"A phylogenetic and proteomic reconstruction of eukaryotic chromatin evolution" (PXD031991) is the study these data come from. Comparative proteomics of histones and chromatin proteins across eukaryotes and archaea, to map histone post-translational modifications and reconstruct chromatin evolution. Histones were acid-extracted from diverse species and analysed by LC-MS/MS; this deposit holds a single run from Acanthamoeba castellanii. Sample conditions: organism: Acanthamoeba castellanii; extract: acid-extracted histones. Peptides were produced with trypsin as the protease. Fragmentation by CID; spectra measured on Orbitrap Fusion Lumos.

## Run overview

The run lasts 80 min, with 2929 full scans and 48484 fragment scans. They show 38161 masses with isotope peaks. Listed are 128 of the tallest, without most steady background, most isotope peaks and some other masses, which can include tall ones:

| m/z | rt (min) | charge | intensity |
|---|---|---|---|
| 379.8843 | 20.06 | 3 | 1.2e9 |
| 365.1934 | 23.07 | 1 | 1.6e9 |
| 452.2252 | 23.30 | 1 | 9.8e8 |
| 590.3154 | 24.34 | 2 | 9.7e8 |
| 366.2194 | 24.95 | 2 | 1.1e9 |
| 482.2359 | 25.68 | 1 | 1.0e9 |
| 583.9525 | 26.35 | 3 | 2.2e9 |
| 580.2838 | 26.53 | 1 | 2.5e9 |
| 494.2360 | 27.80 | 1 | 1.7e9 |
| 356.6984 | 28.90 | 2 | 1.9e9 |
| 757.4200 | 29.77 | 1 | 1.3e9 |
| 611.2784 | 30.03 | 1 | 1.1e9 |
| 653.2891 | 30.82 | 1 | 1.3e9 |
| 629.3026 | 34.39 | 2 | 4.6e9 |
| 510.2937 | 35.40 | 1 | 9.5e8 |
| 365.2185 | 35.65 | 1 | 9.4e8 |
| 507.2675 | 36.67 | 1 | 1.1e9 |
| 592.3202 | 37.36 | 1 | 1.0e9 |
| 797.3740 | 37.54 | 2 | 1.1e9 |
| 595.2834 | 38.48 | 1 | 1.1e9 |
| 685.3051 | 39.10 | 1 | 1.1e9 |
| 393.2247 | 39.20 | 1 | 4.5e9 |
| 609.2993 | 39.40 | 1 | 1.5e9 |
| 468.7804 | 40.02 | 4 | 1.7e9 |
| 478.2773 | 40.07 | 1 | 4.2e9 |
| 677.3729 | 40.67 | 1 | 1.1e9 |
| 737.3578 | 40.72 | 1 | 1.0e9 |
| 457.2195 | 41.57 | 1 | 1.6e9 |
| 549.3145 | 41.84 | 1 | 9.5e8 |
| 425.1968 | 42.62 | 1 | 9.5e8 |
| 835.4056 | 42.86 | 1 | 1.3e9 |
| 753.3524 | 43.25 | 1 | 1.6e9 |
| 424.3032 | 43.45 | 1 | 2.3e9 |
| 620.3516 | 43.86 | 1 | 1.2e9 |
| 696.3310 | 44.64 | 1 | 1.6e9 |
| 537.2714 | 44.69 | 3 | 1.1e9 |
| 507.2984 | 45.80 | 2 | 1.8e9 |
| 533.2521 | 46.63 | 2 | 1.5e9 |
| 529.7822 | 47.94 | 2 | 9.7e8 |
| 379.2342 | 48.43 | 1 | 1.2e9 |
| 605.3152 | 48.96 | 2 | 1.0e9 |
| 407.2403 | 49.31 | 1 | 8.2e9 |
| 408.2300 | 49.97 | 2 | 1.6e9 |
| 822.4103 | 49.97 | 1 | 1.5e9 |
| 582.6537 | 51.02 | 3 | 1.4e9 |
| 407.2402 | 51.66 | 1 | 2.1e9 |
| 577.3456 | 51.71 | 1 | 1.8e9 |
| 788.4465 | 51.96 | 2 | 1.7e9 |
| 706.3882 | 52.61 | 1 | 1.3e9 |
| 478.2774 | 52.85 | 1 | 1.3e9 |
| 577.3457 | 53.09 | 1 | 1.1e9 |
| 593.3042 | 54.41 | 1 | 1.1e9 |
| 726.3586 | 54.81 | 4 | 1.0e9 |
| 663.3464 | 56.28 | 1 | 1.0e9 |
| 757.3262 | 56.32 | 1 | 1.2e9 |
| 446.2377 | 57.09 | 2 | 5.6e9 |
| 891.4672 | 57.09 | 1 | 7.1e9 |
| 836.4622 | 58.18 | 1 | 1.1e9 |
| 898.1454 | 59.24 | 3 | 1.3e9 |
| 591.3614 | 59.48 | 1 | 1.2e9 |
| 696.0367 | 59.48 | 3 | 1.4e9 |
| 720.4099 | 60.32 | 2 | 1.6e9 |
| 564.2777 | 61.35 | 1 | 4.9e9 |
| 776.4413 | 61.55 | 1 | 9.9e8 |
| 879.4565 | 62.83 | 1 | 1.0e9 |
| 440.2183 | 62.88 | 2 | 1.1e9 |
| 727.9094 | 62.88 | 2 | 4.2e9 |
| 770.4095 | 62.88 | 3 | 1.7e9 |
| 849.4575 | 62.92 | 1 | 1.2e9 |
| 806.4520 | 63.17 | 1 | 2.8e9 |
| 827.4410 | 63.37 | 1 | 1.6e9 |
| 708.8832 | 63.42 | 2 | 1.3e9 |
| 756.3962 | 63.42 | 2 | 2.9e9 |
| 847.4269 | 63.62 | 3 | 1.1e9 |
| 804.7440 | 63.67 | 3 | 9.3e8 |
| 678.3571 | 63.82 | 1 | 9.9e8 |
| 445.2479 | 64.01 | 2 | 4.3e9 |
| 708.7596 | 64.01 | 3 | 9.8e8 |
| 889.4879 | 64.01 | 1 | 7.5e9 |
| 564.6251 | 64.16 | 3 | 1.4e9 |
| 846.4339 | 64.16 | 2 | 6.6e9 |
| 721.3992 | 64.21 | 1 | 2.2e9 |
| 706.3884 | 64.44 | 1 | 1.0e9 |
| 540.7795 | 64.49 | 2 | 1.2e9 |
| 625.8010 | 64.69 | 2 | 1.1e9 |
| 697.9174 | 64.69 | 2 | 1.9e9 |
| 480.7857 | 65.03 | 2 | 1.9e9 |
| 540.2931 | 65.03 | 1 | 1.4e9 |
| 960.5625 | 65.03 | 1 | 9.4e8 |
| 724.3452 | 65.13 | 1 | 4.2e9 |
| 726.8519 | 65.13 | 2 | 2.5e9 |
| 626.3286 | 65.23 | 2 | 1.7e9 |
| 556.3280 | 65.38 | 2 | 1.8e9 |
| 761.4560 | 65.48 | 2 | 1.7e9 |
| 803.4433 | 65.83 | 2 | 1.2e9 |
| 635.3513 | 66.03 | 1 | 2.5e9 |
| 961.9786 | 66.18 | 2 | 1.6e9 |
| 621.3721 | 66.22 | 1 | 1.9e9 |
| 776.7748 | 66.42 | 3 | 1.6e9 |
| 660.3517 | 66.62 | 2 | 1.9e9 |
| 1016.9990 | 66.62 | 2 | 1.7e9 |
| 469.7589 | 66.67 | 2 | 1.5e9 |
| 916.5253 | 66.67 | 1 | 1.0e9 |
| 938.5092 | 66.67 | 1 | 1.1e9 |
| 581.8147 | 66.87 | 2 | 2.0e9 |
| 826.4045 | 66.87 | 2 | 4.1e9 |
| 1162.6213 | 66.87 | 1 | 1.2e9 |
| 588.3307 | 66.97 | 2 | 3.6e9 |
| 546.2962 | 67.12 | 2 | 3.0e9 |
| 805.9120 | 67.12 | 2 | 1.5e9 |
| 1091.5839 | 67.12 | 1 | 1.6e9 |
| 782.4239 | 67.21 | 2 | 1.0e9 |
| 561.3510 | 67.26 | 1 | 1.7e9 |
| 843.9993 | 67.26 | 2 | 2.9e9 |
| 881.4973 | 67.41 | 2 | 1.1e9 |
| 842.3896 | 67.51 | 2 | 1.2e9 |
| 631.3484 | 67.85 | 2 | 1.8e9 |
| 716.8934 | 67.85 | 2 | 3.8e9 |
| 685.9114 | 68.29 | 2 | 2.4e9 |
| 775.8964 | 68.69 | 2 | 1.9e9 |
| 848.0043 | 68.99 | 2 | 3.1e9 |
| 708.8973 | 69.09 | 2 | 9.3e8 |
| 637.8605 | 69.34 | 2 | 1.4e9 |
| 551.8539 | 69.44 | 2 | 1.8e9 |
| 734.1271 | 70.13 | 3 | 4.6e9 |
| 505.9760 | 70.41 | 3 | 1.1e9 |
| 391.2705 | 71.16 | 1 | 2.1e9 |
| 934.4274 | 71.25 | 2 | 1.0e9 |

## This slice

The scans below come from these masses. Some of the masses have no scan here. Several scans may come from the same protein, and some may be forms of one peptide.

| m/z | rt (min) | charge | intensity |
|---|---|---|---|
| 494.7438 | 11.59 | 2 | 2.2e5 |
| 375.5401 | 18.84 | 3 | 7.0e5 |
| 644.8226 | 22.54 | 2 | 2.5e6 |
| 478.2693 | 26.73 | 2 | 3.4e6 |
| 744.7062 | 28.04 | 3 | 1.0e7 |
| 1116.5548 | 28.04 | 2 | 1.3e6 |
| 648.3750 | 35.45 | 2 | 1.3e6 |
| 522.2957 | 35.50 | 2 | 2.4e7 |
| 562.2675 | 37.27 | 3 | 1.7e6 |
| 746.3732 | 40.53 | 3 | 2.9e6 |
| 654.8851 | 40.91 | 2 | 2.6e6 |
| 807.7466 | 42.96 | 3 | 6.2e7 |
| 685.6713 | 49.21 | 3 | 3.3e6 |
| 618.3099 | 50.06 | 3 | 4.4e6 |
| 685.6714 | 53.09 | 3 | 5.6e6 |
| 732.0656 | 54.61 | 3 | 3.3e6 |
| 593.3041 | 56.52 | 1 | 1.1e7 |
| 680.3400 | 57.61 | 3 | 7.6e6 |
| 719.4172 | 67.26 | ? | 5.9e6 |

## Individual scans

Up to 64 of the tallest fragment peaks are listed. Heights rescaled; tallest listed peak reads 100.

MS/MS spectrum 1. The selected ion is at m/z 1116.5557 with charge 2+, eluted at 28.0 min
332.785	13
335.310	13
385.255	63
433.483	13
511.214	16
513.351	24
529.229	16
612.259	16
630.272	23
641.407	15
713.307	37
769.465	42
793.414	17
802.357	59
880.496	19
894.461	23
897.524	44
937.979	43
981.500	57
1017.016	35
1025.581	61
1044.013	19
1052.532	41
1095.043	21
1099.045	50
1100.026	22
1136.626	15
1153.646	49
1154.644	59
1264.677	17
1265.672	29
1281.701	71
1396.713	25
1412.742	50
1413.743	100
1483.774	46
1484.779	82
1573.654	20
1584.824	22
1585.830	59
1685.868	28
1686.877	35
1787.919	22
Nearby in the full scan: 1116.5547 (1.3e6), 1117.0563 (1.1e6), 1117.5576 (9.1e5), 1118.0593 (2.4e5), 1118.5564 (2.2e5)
Peptide call: (+42.01)-SAASSTTTAMQQQQQQKPIR
Match probability: 0.99
Source protein: Methylmalonyl-CoA mutase, small subunit, C-terminus (NVIE_028640, A0A060HKU6, Nitrososphaera viennensis)
Marked peaks:
385.255  y3
513.351  y4
529.229  b6-H2O
630.272  b7-H2O
641.407  y5
769.465  y6
802.357  b9-H2O
880.496  y7-NH3
897.524  y7
1025.581  y8
1153.646  y9
1154.644  y9 iso1
1264.677  y10-NH3
1281.701  y10
1412.742  y11
1483.774  y12
1484.779  y12 iso1
1584.824  y13
1685.868  y14
1686.877  y14 iso1

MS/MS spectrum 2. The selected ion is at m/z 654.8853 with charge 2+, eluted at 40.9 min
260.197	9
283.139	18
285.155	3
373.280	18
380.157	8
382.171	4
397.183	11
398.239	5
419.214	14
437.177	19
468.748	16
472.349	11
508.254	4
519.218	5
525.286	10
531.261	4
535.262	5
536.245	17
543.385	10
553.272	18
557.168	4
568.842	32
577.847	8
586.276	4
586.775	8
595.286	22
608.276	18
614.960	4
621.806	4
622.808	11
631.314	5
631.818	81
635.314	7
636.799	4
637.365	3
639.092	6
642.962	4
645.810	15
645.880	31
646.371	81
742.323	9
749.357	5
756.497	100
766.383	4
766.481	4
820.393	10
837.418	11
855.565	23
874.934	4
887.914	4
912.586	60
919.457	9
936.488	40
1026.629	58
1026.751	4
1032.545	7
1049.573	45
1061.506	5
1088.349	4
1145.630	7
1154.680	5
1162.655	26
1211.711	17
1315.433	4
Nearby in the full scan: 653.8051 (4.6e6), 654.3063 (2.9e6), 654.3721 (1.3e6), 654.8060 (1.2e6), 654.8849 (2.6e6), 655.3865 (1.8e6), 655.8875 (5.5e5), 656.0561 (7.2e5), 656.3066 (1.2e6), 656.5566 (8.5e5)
Peptide call: PGQNGVVNAVLIK
Match probability: 0.99
Source protein: Small ribosomal subunit protein eS8 (rps8e, A0A060HMZ5, Nitrososphaera viennensis)
Marked peaks:
260.197  y2
283.139  b3
285.155  int(VNA)
373.280  y3
380.157  b4-NH3
397.183  b4
398.239  int(NAVL)
437.177  b5-NH3
472.349  y4
535.262  b6-H2O
536.245  b6-NH3
543.385  y5
553.272  b6
577.847  y11(2+)
635.314  b7-NH3
645.880  prec-H2O(2+)
646.371  prec-NH3(2+)
749.357  b8-NH3
756.497  y7
766.383  b8
820.393  b9-NH3
837.418  b9
855.565  y8
912.586  y9
919.457  b10-NH3
936.488  b10
1026.629  y10
1032.545  b11-NH3
1049.573  b11
1145.630  b12-NH3
1154.680  y11
1162.655  b12
1211.711  y12

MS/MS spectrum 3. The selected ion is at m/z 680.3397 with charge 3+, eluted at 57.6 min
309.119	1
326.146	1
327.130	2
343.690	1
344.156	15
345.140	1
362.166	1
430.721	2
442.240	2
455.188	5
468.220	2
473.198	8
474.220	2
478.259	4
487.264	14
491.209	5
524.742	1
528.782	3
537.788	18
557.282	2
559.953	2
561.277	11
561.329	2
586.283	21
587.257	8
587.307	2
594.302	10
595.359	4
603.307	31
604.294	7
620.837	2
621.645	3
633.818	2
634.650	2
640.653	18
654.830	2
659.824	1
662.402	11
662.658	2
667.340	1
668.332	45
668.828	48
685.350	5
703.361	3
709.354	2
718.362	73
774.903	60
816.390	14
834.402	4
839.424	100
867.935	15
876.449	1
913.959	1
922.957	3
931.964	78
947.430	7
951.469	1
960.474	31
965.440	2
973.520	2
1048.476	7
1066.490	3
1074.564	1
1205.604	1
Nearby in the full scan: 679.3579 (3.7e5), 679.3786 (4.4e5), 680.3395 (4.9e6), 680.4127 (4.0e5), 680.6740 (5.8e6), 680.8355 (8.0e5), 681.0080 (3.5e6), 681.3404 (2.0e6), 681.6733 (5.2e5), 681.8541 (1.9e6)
Peptide call: GHHGIK(+56.03)SSLTMMVIEGQGT
Match probability: 0.90
Source protein: Putative transcriptional regulator, AsnC family (NVIE_006070, A0A060HHJ3, Nitrososphaera viennensis)
Marked peaks:
343.690  b6(2+)
344.156  y4-H2O
345.140  y4-NH3
362.166  y4
430.721  b8(2+)
473.198  y5-H2O
478.259  b9-H2O(2+)
487.264  b9(2+)
491.209  y5
528.782  b10-H2O(2+)
537.788  b10(2+)
586.283  y6-H2O
594.302  b11-H2O(2+)
603.307  b11(2+)
604.294  y6
659.824  b12-H2O(2+)
668.828  b12(2+)
685.350  y7-H2O
703.361  y7
709.354  b13-H2O(2+)
718.362  b13(2+)
774.903  b14(2+)
816.390  y8-H2O
834.402  y8
839.424  b15(2+)
867.935  b16(2+)
913.959  y17-H2O(2+)
922.957  y17(2+)
931.964  b17(2+)
947.430  y9-H2O
951.469  b18-H2O(2+)
960.474  b18(2+)
965.440  y9
973.520  b9
1048.476  y10-H2O
1066.490  y10
1074.564  b10
1205.604  b11

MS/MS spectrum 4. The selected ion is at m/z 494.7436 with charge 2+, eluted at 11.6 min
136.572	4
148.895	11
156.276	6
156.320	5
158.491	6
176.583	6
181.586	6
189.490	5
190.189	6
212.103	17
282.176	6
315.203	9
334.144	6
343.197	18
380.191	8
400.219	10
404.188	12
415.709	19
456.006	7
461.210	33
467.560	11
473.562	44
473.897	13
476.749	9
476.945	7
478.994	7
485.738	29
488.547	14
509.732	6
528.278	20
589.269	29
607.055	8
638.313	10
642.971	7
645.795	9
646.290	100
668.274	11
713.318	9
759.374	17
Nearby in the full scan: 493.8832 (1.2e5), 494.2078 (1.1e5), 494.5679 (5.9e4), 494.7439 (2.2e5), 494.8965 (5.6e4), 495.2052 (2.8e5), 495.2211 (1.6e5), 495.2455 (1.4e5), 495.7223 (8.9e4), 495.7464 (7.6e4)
Peptide call: ASALGGAGGGDR
Match probability: 0.99
Source protein: Biotin carboxyl carrier protein of putative acetyl-CoA/ propionyl-CoA carboxylase (accA, A0A060HPY2, Nitrososphaera viennensis)
Marked peaks:
212.103  b3-H2O
315.203  a4
343.197  b4
380.191  y9(2+)
400.219  b5
404.188  y4
415.709  y10(2+)
461.210  y5
485.738  prec-H2O(2+)
528.278  b7
589.269  y7
646.290  y8
759.374  y9

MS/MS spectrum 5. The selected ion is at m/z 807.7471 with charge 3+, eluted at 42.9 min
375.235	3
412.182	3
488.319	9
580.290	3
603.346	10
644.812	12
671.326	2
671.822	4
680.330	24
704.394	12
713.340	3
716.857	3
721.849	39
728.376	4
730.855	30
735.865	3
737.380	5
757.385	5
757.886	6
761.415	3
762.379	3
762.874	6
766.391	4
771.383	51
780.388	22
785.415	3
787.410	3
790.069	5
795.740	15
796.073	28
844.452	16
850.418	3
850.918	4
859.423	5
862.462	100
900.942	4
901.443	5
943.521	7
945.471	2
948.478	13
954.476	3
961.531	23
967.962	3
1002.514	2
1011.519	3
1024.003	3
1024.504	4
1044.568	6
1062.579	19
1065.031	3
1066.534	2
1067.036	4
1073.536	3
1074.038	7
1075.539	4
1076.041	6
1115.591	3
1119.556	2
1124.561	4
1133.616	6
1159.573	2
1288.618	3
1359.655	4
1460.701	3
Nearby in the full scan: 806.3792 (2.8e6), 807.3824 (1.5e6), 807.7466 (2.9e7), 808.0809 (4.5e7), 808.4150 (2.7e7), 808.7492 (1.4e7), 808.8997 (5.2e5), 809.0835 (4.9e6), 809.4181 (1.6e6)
Peptide call: K(+56.03)SEIDRYPNEATVGTTDIVTR
Match probability: 0.45
Could also be: (+56.03)-KSEIDRYPNEATVGTTDIVTR (prob. 0.35)
The doubt is over which residue is modified.
Source protein: Small ribosomal subunit protein eS8 (rps8e, A0A060HMZ5, Nitrososphaera viennensis)
Marked peaks for the leading candidate:
375.235  y3
412.182  int(PNEA)
488.319  y4
580.290  b9(2+)
603.346  y5
644.812  b10(2+)
671.326  b11-H2O(2+)
671.822  b11-NH3(2+)
680.330  b11(2+)
704.394  y6
721.849  b12-H2O(2+)
728.376  y14-H2O(2+)
730.855  b12(2+)
737.380  y14(2+)
771.383  b13-H2O(2+)
780.388  b13(2+)
785.415  b6
844.452  y8-H2O
850.418  b15-H2O(2+)
850.918  b15-H2O(2+) iso1
859.423  b15(2+)
862.462  y8
900.942  b16-H2O(2+)
901.443  b16-H2O(2+) iso1
943.521  y9-H2O
945.471  y17-H2O(2+)
948.478  b7
954.476  y17(2+)
961.531  y9
1002.514  y18-NH3(2+)
1024.003  b18(2+)
1024.504  b18(2+) iso1
1044.568  y10-H2O
1062.579  y10
1065.031  b19-NH3(2+)
1066.534  y19-H2O(2+)
1067.036  y19-NH3(2+)
1073.536  b19(2+)
1074.038  b19(2+) iso1
1075.539  y19(2+)
1076.041  y19(2+) iso1
1133.616  y11
1159.573  b9
1288.618  b10
1359.655  b11
1460.701  b12

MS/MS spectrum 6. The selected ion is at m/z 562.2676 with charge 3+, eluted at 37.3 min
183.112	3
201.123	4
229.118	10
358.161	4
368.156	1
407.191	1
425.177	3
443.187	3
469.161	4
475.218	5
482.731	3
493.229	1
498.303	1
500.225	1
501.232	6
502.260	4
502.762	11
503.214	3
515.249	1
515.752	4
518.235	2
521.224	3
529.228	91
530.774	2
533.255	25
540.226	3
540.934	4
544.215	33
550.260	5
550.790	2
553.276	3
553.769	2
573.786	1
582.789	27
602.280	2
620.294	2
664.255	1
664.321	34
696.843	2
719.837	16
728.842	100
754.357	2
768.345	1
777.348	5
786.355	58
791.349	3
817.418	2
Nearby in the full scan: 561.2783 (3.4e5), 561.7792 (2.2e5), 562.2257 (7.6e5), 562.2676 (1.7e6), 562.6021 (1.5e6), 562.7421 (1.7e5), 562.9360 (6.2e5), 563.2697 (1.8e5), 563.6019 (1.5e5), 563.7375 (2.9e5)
Peptide call: LDEYVTM(+15.99)HEAFSVK
Match probability: 0.99
Source protein: Uncharacterized protein (NVIE_027300, A0A060HVE3, Nitrososphaera viennensis)
Marked peaks:
201.123  a2
229.118  b2
358.161  b3
482.731  y8(2+)
493.229  a4
521.224  b4
533.255  y9(2+)
540.934  prec-CH4SO(3+)
550.790  y10-CH4SO(2+)
573.786  y10-H2O(2+)
582.789  y10(2+)
602.280  b5-H2O
620.294  b5
664.321  y11(2+)
696.843  y12-CH4SO(2+)
719.837  y12-H2O(2+)
728.842  y12(2+)
754.357  y13-CH4SO(2+)
777.348  y13-H2O(2+)
786.355  y13(2+)
817.418  y7

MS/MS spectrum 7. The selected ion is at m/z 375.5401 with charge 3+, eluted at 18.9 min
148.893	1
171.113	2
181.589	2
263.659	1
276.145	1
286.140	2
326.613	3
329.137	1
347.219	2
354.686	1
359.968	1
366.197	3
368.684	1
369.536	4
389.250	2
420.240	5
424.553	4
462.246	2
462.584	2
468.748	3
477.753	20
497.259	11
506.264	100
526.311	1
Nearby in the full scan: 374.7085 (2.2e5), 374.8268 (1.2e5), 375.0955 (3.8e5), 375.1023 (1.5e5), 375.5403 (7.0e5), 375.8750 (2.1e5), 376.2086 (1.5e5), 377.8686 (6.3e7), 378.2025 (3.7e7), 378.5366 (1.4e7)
Peptide call: IGDK(+56.03)EHTIR
Match probability: 0.85
Source protein: Biotin carboxyl carrier protein of putative acetyl-CoA/ propionyl-CoA carboxylase (accA, A0A060HPY2, Nitrososphaera viennensis)
Marked peaks:
171.113  b2
263.659  y4(2+)
286.140  b3
368.684  b6(2+)
369.536  prec-H2O(3+)
389.250  y3
420.240  y6(2+)
468.748  y7-H2O(2+)
477.753  y7(2+)
497.259  y8-H2O(2+)
506.264  y8(2+)
526.311  y4

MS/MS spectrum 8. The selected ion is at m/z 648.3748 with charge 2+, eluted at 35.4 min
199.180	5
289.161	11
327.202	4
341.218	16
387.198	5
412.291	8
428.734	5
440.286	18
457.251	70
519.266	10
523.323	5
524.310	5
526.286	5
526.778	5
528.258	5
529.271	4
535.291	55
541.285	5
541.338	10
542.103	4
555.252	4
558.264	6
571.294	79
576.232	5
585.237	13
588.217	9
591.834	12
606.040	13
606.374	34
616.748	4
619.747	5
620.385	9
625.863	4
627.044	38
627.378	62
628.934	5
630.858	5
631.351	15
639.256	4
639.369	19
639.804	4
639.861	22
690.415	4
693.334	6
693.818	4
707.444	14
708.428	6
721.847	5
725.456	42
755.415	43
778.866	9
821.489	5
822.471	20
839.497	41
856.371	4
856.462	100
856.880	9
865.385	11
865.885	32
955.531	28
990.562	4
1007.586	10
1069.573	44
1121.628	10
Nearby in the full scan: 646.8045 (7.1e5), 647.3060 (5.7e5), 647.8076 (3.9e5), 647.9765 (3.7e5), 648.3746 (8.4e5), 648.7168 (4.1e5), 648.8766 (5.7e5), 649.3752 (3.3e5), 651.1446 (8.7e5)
Peptide call: ILNVTK(+56.03)NPANR
Match probability: 0.90
Source protein: Small ribosomal subunit protein eS8 (rps8e, A0A060HMZ5, Nitrososphaera viennensis)
Marked peaks:
199.180  a2
289.161  y2
327.202  int(LNV)
341.218  b3
412.291  a4
428.734  y7(2+)
440.286  b4
457.251  y4
523.323  b5-H2O
524.310  b5-NH3
526.286  y9-H2O(2+)
526.778  y9-NH3(2+)
535.291  y9(2+)
541.338  b5
571.294  y5
591.834  y10(2+)
639.369  prec-H2O(2+)
639.861  prec-NH3(2+)
707.444  b6-H2O
708.428  b6-NH3
725.456  b6
755.415  y6
821.489  b7-H2O
822.471  b7-NH3
839.497  b7
856.462  y7
955.531  y8
990.562  b9-NH3
1007.586  b9
1069.573  y9
1121.628  b10

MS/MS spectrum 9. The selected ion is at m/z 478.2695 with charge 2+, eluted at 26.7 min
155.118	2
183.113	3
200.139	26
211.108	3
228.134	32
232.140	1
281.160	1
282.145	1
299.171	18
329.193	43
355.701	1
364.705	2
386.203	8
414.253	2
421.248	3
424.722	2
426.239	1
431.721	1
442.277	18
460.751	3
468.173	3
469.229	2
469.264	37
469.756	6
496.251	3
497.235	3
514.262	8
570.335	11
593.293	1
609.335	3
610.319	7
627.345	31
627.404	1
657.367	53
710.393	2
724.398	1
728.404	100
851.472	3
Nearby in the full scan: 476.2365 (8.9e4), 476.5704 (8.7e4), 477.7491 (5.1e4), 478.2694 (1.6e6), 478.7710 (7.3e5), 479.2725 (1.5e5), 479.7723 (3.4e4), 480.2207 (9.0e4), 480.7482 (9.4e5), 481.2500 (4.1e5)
Peptide call: NLASQIPGR
Match probability: 0.99
Source protein: Biotin carboxyl carrier protein of putative acetyl-CoA/ propionyl-CoA carboxylase (accA, A0A060HPY2, Nitrososphaera viennensis)
Marked peaks:
200.139  a2
211.108  b2-NH3
228.134  b2
232.140  y2
281.160  b3-H2O
282.145  b3-NH3
299.171  b3
329.193  y3
355.701  y7-H2O(2+)
364.705  y7(2+)
386.203  b4
421.248  y8(2+)
442.277  y4
469.264  prec-H2O(2+)
469.756  prec-NH3(2+)
496.251  b5-H2O
497.235  b5-NH3
514.262  b5
570.335  y5
609.335  b6-H2O
610.319  b6-NH3
627.345  b6
657.367  y6
710.393  y7-H2O
724.398  b7
728.404  y7

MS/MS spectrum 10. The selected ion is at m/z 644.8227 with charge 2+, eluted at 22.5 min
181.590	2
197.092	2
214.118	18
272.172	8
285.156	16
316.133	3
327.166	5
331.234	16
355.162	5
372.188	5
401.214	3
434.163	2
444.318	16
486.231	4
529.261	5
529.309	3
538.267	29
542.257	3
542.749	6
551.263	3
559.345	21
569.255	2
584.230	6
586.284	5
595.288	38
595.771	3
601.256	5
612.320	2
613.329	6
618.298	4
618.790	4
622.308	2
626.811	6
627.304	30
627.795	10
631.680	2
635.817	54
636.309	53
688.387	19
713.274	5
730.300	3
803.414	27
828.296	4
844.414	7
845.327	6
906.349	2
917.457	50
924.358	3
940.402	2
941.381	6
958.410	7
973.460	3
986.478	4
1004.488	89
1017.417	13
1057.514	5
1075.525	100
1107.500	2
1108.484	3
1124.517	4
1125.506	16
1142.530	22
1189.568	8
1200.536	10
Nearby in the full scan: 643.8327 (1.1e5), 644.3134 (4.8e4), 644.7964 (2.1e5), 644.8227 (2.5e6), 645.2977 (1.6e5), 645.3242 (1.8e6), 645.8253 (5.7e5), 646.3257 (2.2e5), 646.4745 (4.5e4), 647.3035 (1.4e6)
Peptide call: VNASNDEDLK(+56.03)K
Match probability: 0.85
Source protein: Putative transcriptional regulator, AsnC family (NVIE_006070, A0A060HHJ3, Nitrososphaera viennensis)
Marked peaks:
197.092  b2-NH3
214.118  b2
285.156  b3
331.234  y2
355.162  b4-NH3
372.188  b4
444.318  y3
486.231  b5
529.261  y9-H2O(2+)
538.267  y9(2+)
559.345  y4
584.230  b6-NH3
586.284  y10-H2O(2+)
595.288  y10(2+)
601.256  b6
635.817  prec-H2O(2+)
636.309  prec-NH3(2+)
688.387  y5
713.274  b7-NH3
730.300  b7
803.414  y6
828.296  b8-NH3
845.327  b8
917.457  y7
940.402  b9-H2O
941.381  b9-NH3
958.410  b9
986.478  y8-H2O
1004.488  y8
1057.514  y9-H2O
1075.525  y9
1124.517  b10-H2O
1125.506  b10-NH3
1142.530  b10
1189.568  y10

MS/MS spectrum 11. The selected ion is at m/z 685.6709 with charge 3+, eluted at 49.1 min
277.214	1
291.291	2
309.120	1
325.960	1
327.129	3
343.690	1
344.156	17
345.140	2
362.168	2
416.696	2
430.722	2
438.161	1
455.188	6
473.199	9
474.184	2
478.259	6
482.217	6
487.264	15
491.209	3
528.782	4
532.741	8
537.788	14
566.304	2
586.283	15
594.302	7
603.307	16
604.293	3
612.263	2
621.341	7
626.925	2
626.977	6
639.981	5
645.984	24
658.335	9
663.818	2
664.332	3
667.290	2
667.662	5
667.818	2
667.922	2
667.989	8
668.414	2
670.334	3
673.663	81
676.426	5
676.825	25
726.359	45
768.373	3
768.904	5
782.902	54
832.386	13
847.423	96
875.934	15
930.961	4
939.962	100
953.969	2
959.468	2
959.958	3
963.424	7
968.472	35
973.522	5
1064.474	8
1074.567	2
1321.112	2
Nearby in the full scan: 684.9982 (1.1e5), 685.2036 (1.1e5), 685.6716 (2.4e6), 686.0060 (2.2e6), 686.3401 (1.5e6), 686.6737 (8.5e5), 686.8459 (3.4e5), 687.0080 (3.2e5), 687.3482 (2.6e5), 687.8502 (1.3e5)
Relative to scan 3, the neutral mass is about 15.99 Da heavier. Shared peaks include that scan's b9, b9(2+), b10, b10(2+), b11(2+), y4, y5 and y6. Shifted by that mass, divided by the ion's charge: scan 3's b12(2+) to 676.825, b13(2+) to 726.359, b14(2+) to 782.902, b15(2+) to 847.423, b16(2+) to 875.934.
Peptide call: GHHGIK(+56.03)SSLTMM(+15.99)VIEGQGT
Match probability: 0.90
Source protein: Putative transcriptional regulator, AsnC family (NVIE_006070, A0A060HHJ3, Nitrososphaera viennensis)
Marked peaks:
343.690  b6(2+)
344.156  y4-H2O
345.140  y4-NH3
362.168  y4
430.722  b8(2+)
473.199  y5-H2O
474.184  y5-NH3
478.259  b9-H2O(2+)
487.264  b9(2+)
491.209  y5
528.782  b10-H2O(2+)
537.788  b10(2+)
586.283  y6-H2O
594.302  b11-H2O(2+)
603.307  b11(2+)
604.293  y6
667.818  b12-H2O(2+)
676.825  b12(2+)
726.359  b13(2+)
768.373  y14-H2O(2+)
782.902  b14(2+)
832.386  y8-H2O
847.423  b15(2+)
875.934  b16(2+)
930.961  y17(2+)
939.962  b17(2+)
959.468  b18-H2O(2+)
959.958  b18-NH3(2+)
963.424  y9-H2O
968.472  b18(2+)
973.522  b9
1064.474  y10-H2O
1074.567  b10

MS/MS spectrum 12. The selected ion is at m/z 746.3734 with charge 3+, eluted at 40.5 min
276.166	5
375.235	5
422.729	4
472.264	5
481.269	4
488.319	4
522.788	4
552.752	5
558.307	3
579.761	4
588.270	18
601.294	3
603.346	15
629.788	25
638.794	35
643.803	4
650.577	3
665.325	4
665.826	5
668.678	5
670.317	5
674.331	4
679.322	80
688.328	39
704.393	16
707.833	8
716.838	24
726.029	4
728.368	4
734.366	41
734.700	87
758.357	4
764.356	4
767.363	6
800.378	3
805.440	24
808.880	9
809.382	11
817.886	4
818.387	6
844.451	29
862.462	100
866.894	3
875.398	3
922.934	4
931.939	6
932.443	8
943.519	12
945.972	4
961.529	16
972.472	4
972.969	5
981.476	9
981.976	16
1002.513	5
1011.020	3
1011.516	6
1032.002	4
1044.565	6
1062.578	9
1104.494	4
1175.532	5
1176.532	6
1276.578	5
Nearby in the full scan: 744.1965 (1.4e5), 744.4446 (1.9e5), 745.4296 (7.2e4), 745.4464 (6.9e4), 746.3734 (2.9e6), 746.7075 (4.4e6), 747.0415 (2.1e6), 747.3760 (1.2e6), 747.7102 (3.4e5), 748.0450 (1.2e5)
Peptide call: SEIDRYPNEATVGTTDIVTR
Match probability: 0.99
Source protein: Small ribosomal subunit protein eS8 (rps8e, A0A060HMZ5, Nitrososphaera viennensis)
Marked peaks:
276.166  y2
375.235  y3
422.729  y8-H2O(2+)
472.264  y9-H2O(2+)
481.269  y9(2+)
488.319  y4
522.788  y10-H2O(2+)
552.752  b9(2+)
558.307  y11-H2O(2+)
579.761  b10-NH3(2+)
588.270  b10(2+)
601.294  b5
603.346  y5
629.788  b11-H2O(2+)
638.794  b11(2+)
679.322  b12-H2O(2+)
688.328  b12(2+)
704.393  y6
707.833  b13-H2O(2+)
716.838  b13(2+)
758.357  b14-H2O(2+)
764.356  b6
767.363  b14(2+)
805.440  y7
808.880  b15-H2O(2+)
809.382  b15-H2O(2+) iso1
817.886  b15(2+)
818.387  b15(2+) iso1
844.451  y8-H2O
862.462  y8
866.894  b16-NH3(2+)
875.398  b16(2+)
922.934  b17-H2O(2+)
931.939  b17(2+)
932.443  b17(2+) iso1
943.519  y9-H2O
961.529  y9
972.472  b18-H2O(2+)
972.969  b18-NH3(2+)
981.476  b18(2+)
981.976  b18(2+) iso1
1002.513  y18-NH3(2+)
1011.020  y18(2+)
1011.516  y18(2+) iso1
1032.002  b19(2+)
1044.565  y10-H2O
1062.578  y10
1104.494  b9
1175.532  b10
1176.532  b10 iso1
1276.578  b11

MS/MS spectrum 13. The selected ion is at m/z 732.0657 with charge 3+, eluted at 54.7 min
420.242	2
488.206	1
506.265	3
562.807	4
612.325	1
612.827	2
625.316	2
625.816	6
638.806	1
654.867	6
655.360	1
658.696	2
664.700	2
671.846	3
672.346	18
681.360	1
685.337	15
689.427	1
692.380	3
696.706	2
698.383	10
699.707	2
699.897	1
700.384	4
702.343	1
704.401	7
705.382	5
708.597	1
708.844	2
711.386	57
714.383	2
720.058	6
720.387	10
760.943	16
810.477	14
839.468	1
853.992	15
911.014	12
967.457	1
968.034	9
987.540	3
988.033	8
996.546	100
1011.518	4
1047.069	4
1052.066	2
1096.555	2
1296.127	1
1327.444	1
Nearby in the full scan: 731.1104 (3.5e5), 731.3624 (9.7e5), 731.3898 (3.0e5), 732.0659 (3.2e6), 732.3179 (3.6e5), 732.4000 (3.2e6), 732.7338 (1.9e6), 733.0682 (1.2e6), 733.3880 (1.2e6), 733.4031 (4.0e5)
Peptide call: TTGNNSVLVK(+56.03)IGDK(+56.03)EHTIR
Match probability: 0.90
Source protein: Biotin carboxyl carrier protein of putative acetyl-CoA/ propionyl-CoA carboxylase (accA, A0A060HPY2, Nitrososphaera viennensis)
Marked peaks:
420.242  y6(2+)
488.206  b5
506.265  y8(2+)
562.807  y9(2+)
654.867  y10(2+)
664.700  y17(3+)
698.383  y18(3+)
704.401  y11(2+)
760.943  y12(2+)
810.477  y13(2+)
839.468  y6
853.992  y14(2+)
911.014  y15(2+)
968.034  y16(2+)
987.540  y17-H2O(2+)
988.033  y17-NH3(2+)
996.546  y17(2+)
1011.518  y8
1047.069  y18(2+)

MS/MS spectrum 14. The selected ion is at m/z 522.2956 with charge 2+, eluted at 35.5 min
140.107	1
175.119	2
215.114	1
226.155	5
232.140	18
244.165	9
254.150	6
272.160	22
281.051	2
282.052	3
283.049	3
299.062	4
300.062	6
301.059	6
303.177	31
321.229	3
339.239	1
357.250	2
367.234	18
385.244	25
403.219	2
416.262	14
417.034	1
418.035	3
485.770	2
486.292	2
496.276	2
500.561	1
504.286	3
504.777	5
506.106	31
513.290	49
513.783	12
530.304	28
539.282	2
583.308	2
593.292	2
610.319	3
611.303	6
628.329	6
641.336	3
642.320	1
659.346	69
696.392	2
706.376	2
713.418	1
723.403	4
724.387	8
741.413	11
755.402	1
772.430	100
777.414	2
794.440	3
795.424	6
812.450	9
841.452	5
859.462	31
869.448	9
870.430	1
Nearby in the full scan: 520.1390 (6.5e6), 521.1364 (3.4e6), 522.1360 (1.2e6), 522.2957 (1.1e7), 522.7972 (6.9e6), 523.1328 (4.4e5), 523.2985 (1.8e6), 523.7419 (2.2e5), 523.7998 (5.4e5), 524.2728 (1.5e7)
Peptide call: (+56.03)-KSIENLAGR
Match probability: 0.50
Could also be: K(+56.03)SIENLAGR (prob. 0.40)
The doubt is over which residue is modified.
Source protein: Small ribosomal subunit protein eS8 (rps8e, A0A060HMZ5, Nitrososphaera viennensis)
Marked peaks for the leading candidate:
175.119  y1
215.114  y2-NH3
232.140  y2
244.165  a2
254.150  b2-H2O
272.160  b2
303.177  y3
357.250  a3
367.234  b3-H2O
385.244  b3
416.262  y4
496.276  b4-H2O
513.290  prec-H2O(2+)
513.783  prec-NH3(2+)
530.304  y5
610.319  b5-H2O
611.303  b5-NH3
628.329  b5
641.336  y6-H2O
642.320  y6-NH3
659.346  y6
713.418  a6
723.403  b6-H2O
724.387  b6-NH3
741.413  b6
755.402  y7-NH3
772.430  y7
794.440  b7-H2O
795.424  b7-NH3
812.450  b7
841.452  y8-H2O
859.462  y8

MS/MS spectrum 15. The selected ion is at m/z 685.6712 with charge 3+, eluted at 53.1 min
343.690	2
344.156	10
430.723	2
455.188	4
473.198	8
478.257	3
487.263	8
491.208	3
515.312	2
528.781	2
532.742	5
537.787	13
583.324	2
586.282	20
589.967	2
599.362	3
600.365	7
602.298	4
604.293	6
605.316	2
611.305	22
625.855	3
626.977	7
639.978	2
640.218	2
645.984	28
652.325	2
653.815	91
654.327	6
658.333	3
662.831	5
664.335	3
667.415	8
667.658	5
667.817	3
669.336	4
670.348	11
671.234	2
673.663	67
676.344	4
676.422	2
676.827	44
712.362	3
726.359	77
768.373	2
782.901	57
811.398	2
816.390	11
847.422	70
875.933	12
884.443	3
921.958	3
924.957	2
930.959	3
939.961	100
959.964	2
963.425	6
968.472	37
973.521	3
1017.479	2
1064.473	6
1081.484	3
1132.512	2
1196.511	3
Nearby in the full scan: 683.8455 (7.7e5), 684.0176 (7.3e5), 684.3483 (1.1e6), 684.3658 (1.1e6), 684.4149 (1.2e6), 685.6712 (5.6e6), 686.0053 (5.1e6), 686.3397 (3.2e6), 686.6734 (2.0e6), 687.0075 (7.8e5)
Same precursor as scan 11, but 4 min later. A modification may sit on another residue here, which would move the fragments between the two sites. Shared peaks include scan 11's b14(2+), b15(2+), b16(2+), b17(2+), b18(2+), y5, y6 and y17(2+).
Peptide call: GHHGIK(+56.03)SSLTM(+15.99)MVIEGQGT
Match probability: 0.90
Source protein: Putative transcriptional regulator, AsnC family (NVIE_006070, A0A060HHJ3, Nitrososphaera viennensis)
Marked peaks:
343.690  b6(2+)
344.156  y4-H2O
430.723  b8(2+)
473.198  y5-H2O
478.257  b9-H2O(2+)
487.263  b9(2+)
491.208  y5
528.781  b10-H2O(2+)
537.787  b10(2+)
586.282  y6-H2O
602.298  b11-H2O(2+)
604.293  y6
611.305  b11(2+)
664.335  prec-CH4SO(3+)
667.817  b12-H2O(2+)
676.827  b12(2+)
726.359  b13(2+)
768.373  y14-H2O(2+)
782.901  b14(2+)
816.390  y8-H2O
847.422  b15(2+)
875.933  b16(2+)
921.958  y17-H2O(2+)
930.959  y17(2+)
939.961  b17(2+)
959.964  b18-NH3(2+)
963.425  y9-H2O
968.472  b18(2+)
973.521  b9
1064.473  y10-H2O

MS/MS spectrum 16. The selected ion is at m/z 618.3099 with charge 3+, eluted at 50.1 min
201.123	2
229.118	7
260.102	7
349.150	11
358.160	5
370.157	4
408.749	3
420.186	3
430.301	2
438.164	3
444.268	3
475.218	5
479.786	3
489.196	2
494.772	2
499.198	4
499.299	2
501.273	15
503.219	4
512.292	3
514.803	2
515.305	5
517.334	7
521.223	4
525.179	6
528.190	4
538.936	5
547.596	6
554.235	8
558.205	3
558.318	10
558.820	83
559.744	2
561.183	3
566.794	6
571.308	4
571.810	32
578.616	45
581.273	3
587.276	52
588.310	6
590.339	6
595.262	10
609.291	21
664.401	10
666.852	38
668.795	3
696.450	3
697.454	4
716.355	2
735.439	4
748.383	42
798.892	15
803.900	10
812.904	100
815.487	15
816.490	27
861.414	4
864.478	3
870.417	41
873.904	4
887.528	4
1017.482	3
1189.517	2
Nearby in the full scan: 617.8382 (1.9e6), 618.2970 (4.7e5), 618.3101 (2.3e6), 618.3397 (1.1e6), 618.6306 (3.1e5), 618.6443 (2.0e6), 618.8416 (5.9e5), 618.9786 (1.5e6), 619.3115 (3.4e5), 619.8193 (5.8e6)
Peptide call: LDEYVTMHEAFSVK(+56.03)K
Match probability: 0.45
Could also be: LDEYVTMHEAFSVKK(+56.03) (prob. 0.45)
The doubt is over which residue is modified.
Source protein: Uncharacterized protein (NVIE_027300, A0A060HVE3, Nitrososphaera viennensis)
Marked peaks for the leading candidate:
201.123  a2
229.118  b2
358.160  b3
430.301  y3
499.198  int(TMHE)
501.273  y8(2+)
517.334  y4
521.223  b4
559.744  b9(2+)
566.794  y9(2+)
595.262  b10(2+)
664.401  y5
666.852  y11(2+)
668.795  b11(2+)
735.439  y6
748.383  y12(2+)
803.900  y13-H2O(2+)
812.904  y13(2+)
861.414  y14-H2O(2+)
864.478  y7
870.417  y14(2+)
1189.517  b10

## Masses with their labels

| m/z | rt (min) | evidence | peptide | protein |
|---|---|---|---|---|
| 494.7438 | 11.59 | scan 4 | ASALGGAGGGDR | accA |
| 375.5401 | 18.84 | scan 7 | IGDK(+56.03)EHTIR | accA |
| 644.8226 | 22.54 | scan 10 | VNASNDEDLK(+56.03)K | Putative transcriptional regulator, AsnC family (A0A060HHJ3) |
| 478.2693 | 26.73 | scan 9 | NLASQIPGR | accA |
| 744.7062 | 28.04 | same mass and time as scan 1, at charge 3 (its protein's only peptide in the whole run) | (+42.01)-SAASSTTTAMQQQQQQKPIR | Methylmalonyl-CoA mutase, small subunit, C-terminus (A0A060HKU6) (rests on one peptide) |
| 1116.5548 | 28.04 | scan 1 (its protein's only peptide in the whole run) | (+42.01)-SAASSTTTAMQQQQQQKPIR | Methylmalonyl-CoA mutase, small subunit, C-terminus (A0A060HKU6) (rests on one peptide) |
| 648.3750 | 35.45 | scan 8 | ILNVTK(+56.03)NPANR | rps8e |
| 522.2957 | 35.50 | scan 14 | (+56.03)-KSIENLAGR (site uncertain) | rps8e |
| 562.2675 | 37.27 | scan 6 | LDEYVTM(+15.99)HEAFSVK | Uncharacterized protein (A0A060HVE3) |
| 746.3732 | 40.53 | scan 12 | SEIDRYPNEATVGTTDIVTR | rps8e |
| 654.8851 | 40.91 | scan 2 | PGQNGVVNAVLIK | rps8e |
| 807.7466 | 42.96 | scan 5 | K(+56.03)SEIDRYPNEATVGTTDIVTR (site uncertain) | rps8e |
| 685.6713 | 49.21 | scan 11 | GHHGIK(+56.03)SSLTMM(+15.99)VIEGQGT | Putative transcriptional regulator, AsnC family (A0A060HHJ3) |
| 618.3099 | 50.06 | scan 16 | LDEYVTMHEAFSVK(+56.03)K (site uncertain) | Uncharacterized protein (A0A060HVE3) |
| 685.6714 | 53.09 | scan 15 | GHHGIK(+56.03)SSLTM(+15.99)MVIEGQGT | Putative transcriptional regulator, AsnC family (A0A060HHJ3) |
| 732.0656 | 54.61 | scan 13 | TTGNNSVLVK(+56.03)IGDK(+56.03)EHTIR | accA |
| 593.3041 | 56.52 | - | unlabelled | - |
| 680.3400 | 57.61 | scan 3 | GHHGIK(+56.03)SSLTMMVIEGQGT | Putative transcriptional regulator, AsnC family (A0A060HHJ3) |
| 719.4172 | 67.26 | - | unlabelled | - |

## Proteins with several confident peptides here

- Scans 2, 5, 8, 12 and 14: 5 peptides of Small ribosomal subunit protein eS8 (rps8e, A0A060HMZ5, Nitrososphaera viennensis). These scans cover residues 3-11, 26-46, 78-88 and 115-127 of its 130 residues.
- Scans 3, 10, 11 and 15: 2 peptides of Putative transcriptional regulator, AsnC family (NVIE_006070, A0A060HHJ3, Nitrososphaera viennensis). These scans cover residues 44-54 and 61-79 of its 79 residues.
- Scans 4, 7, 9 and 13: 4 peptides of Biotin carboxyl carrier protein of putative acetyl-CoA/ propionyl-CoA carboxylase (accA, A0A060HPY2, Nitrososphaera viennensis). These scans cover residues 19-37 and 91-111 of its 170 residues.
- Scans 6 and 16: 2 peptides of Uncharacterized protein (NVIE_027300, A0A060HVE3, Nitrososphaera viennensis). These scans cover residues 66-80 of its 84 residues.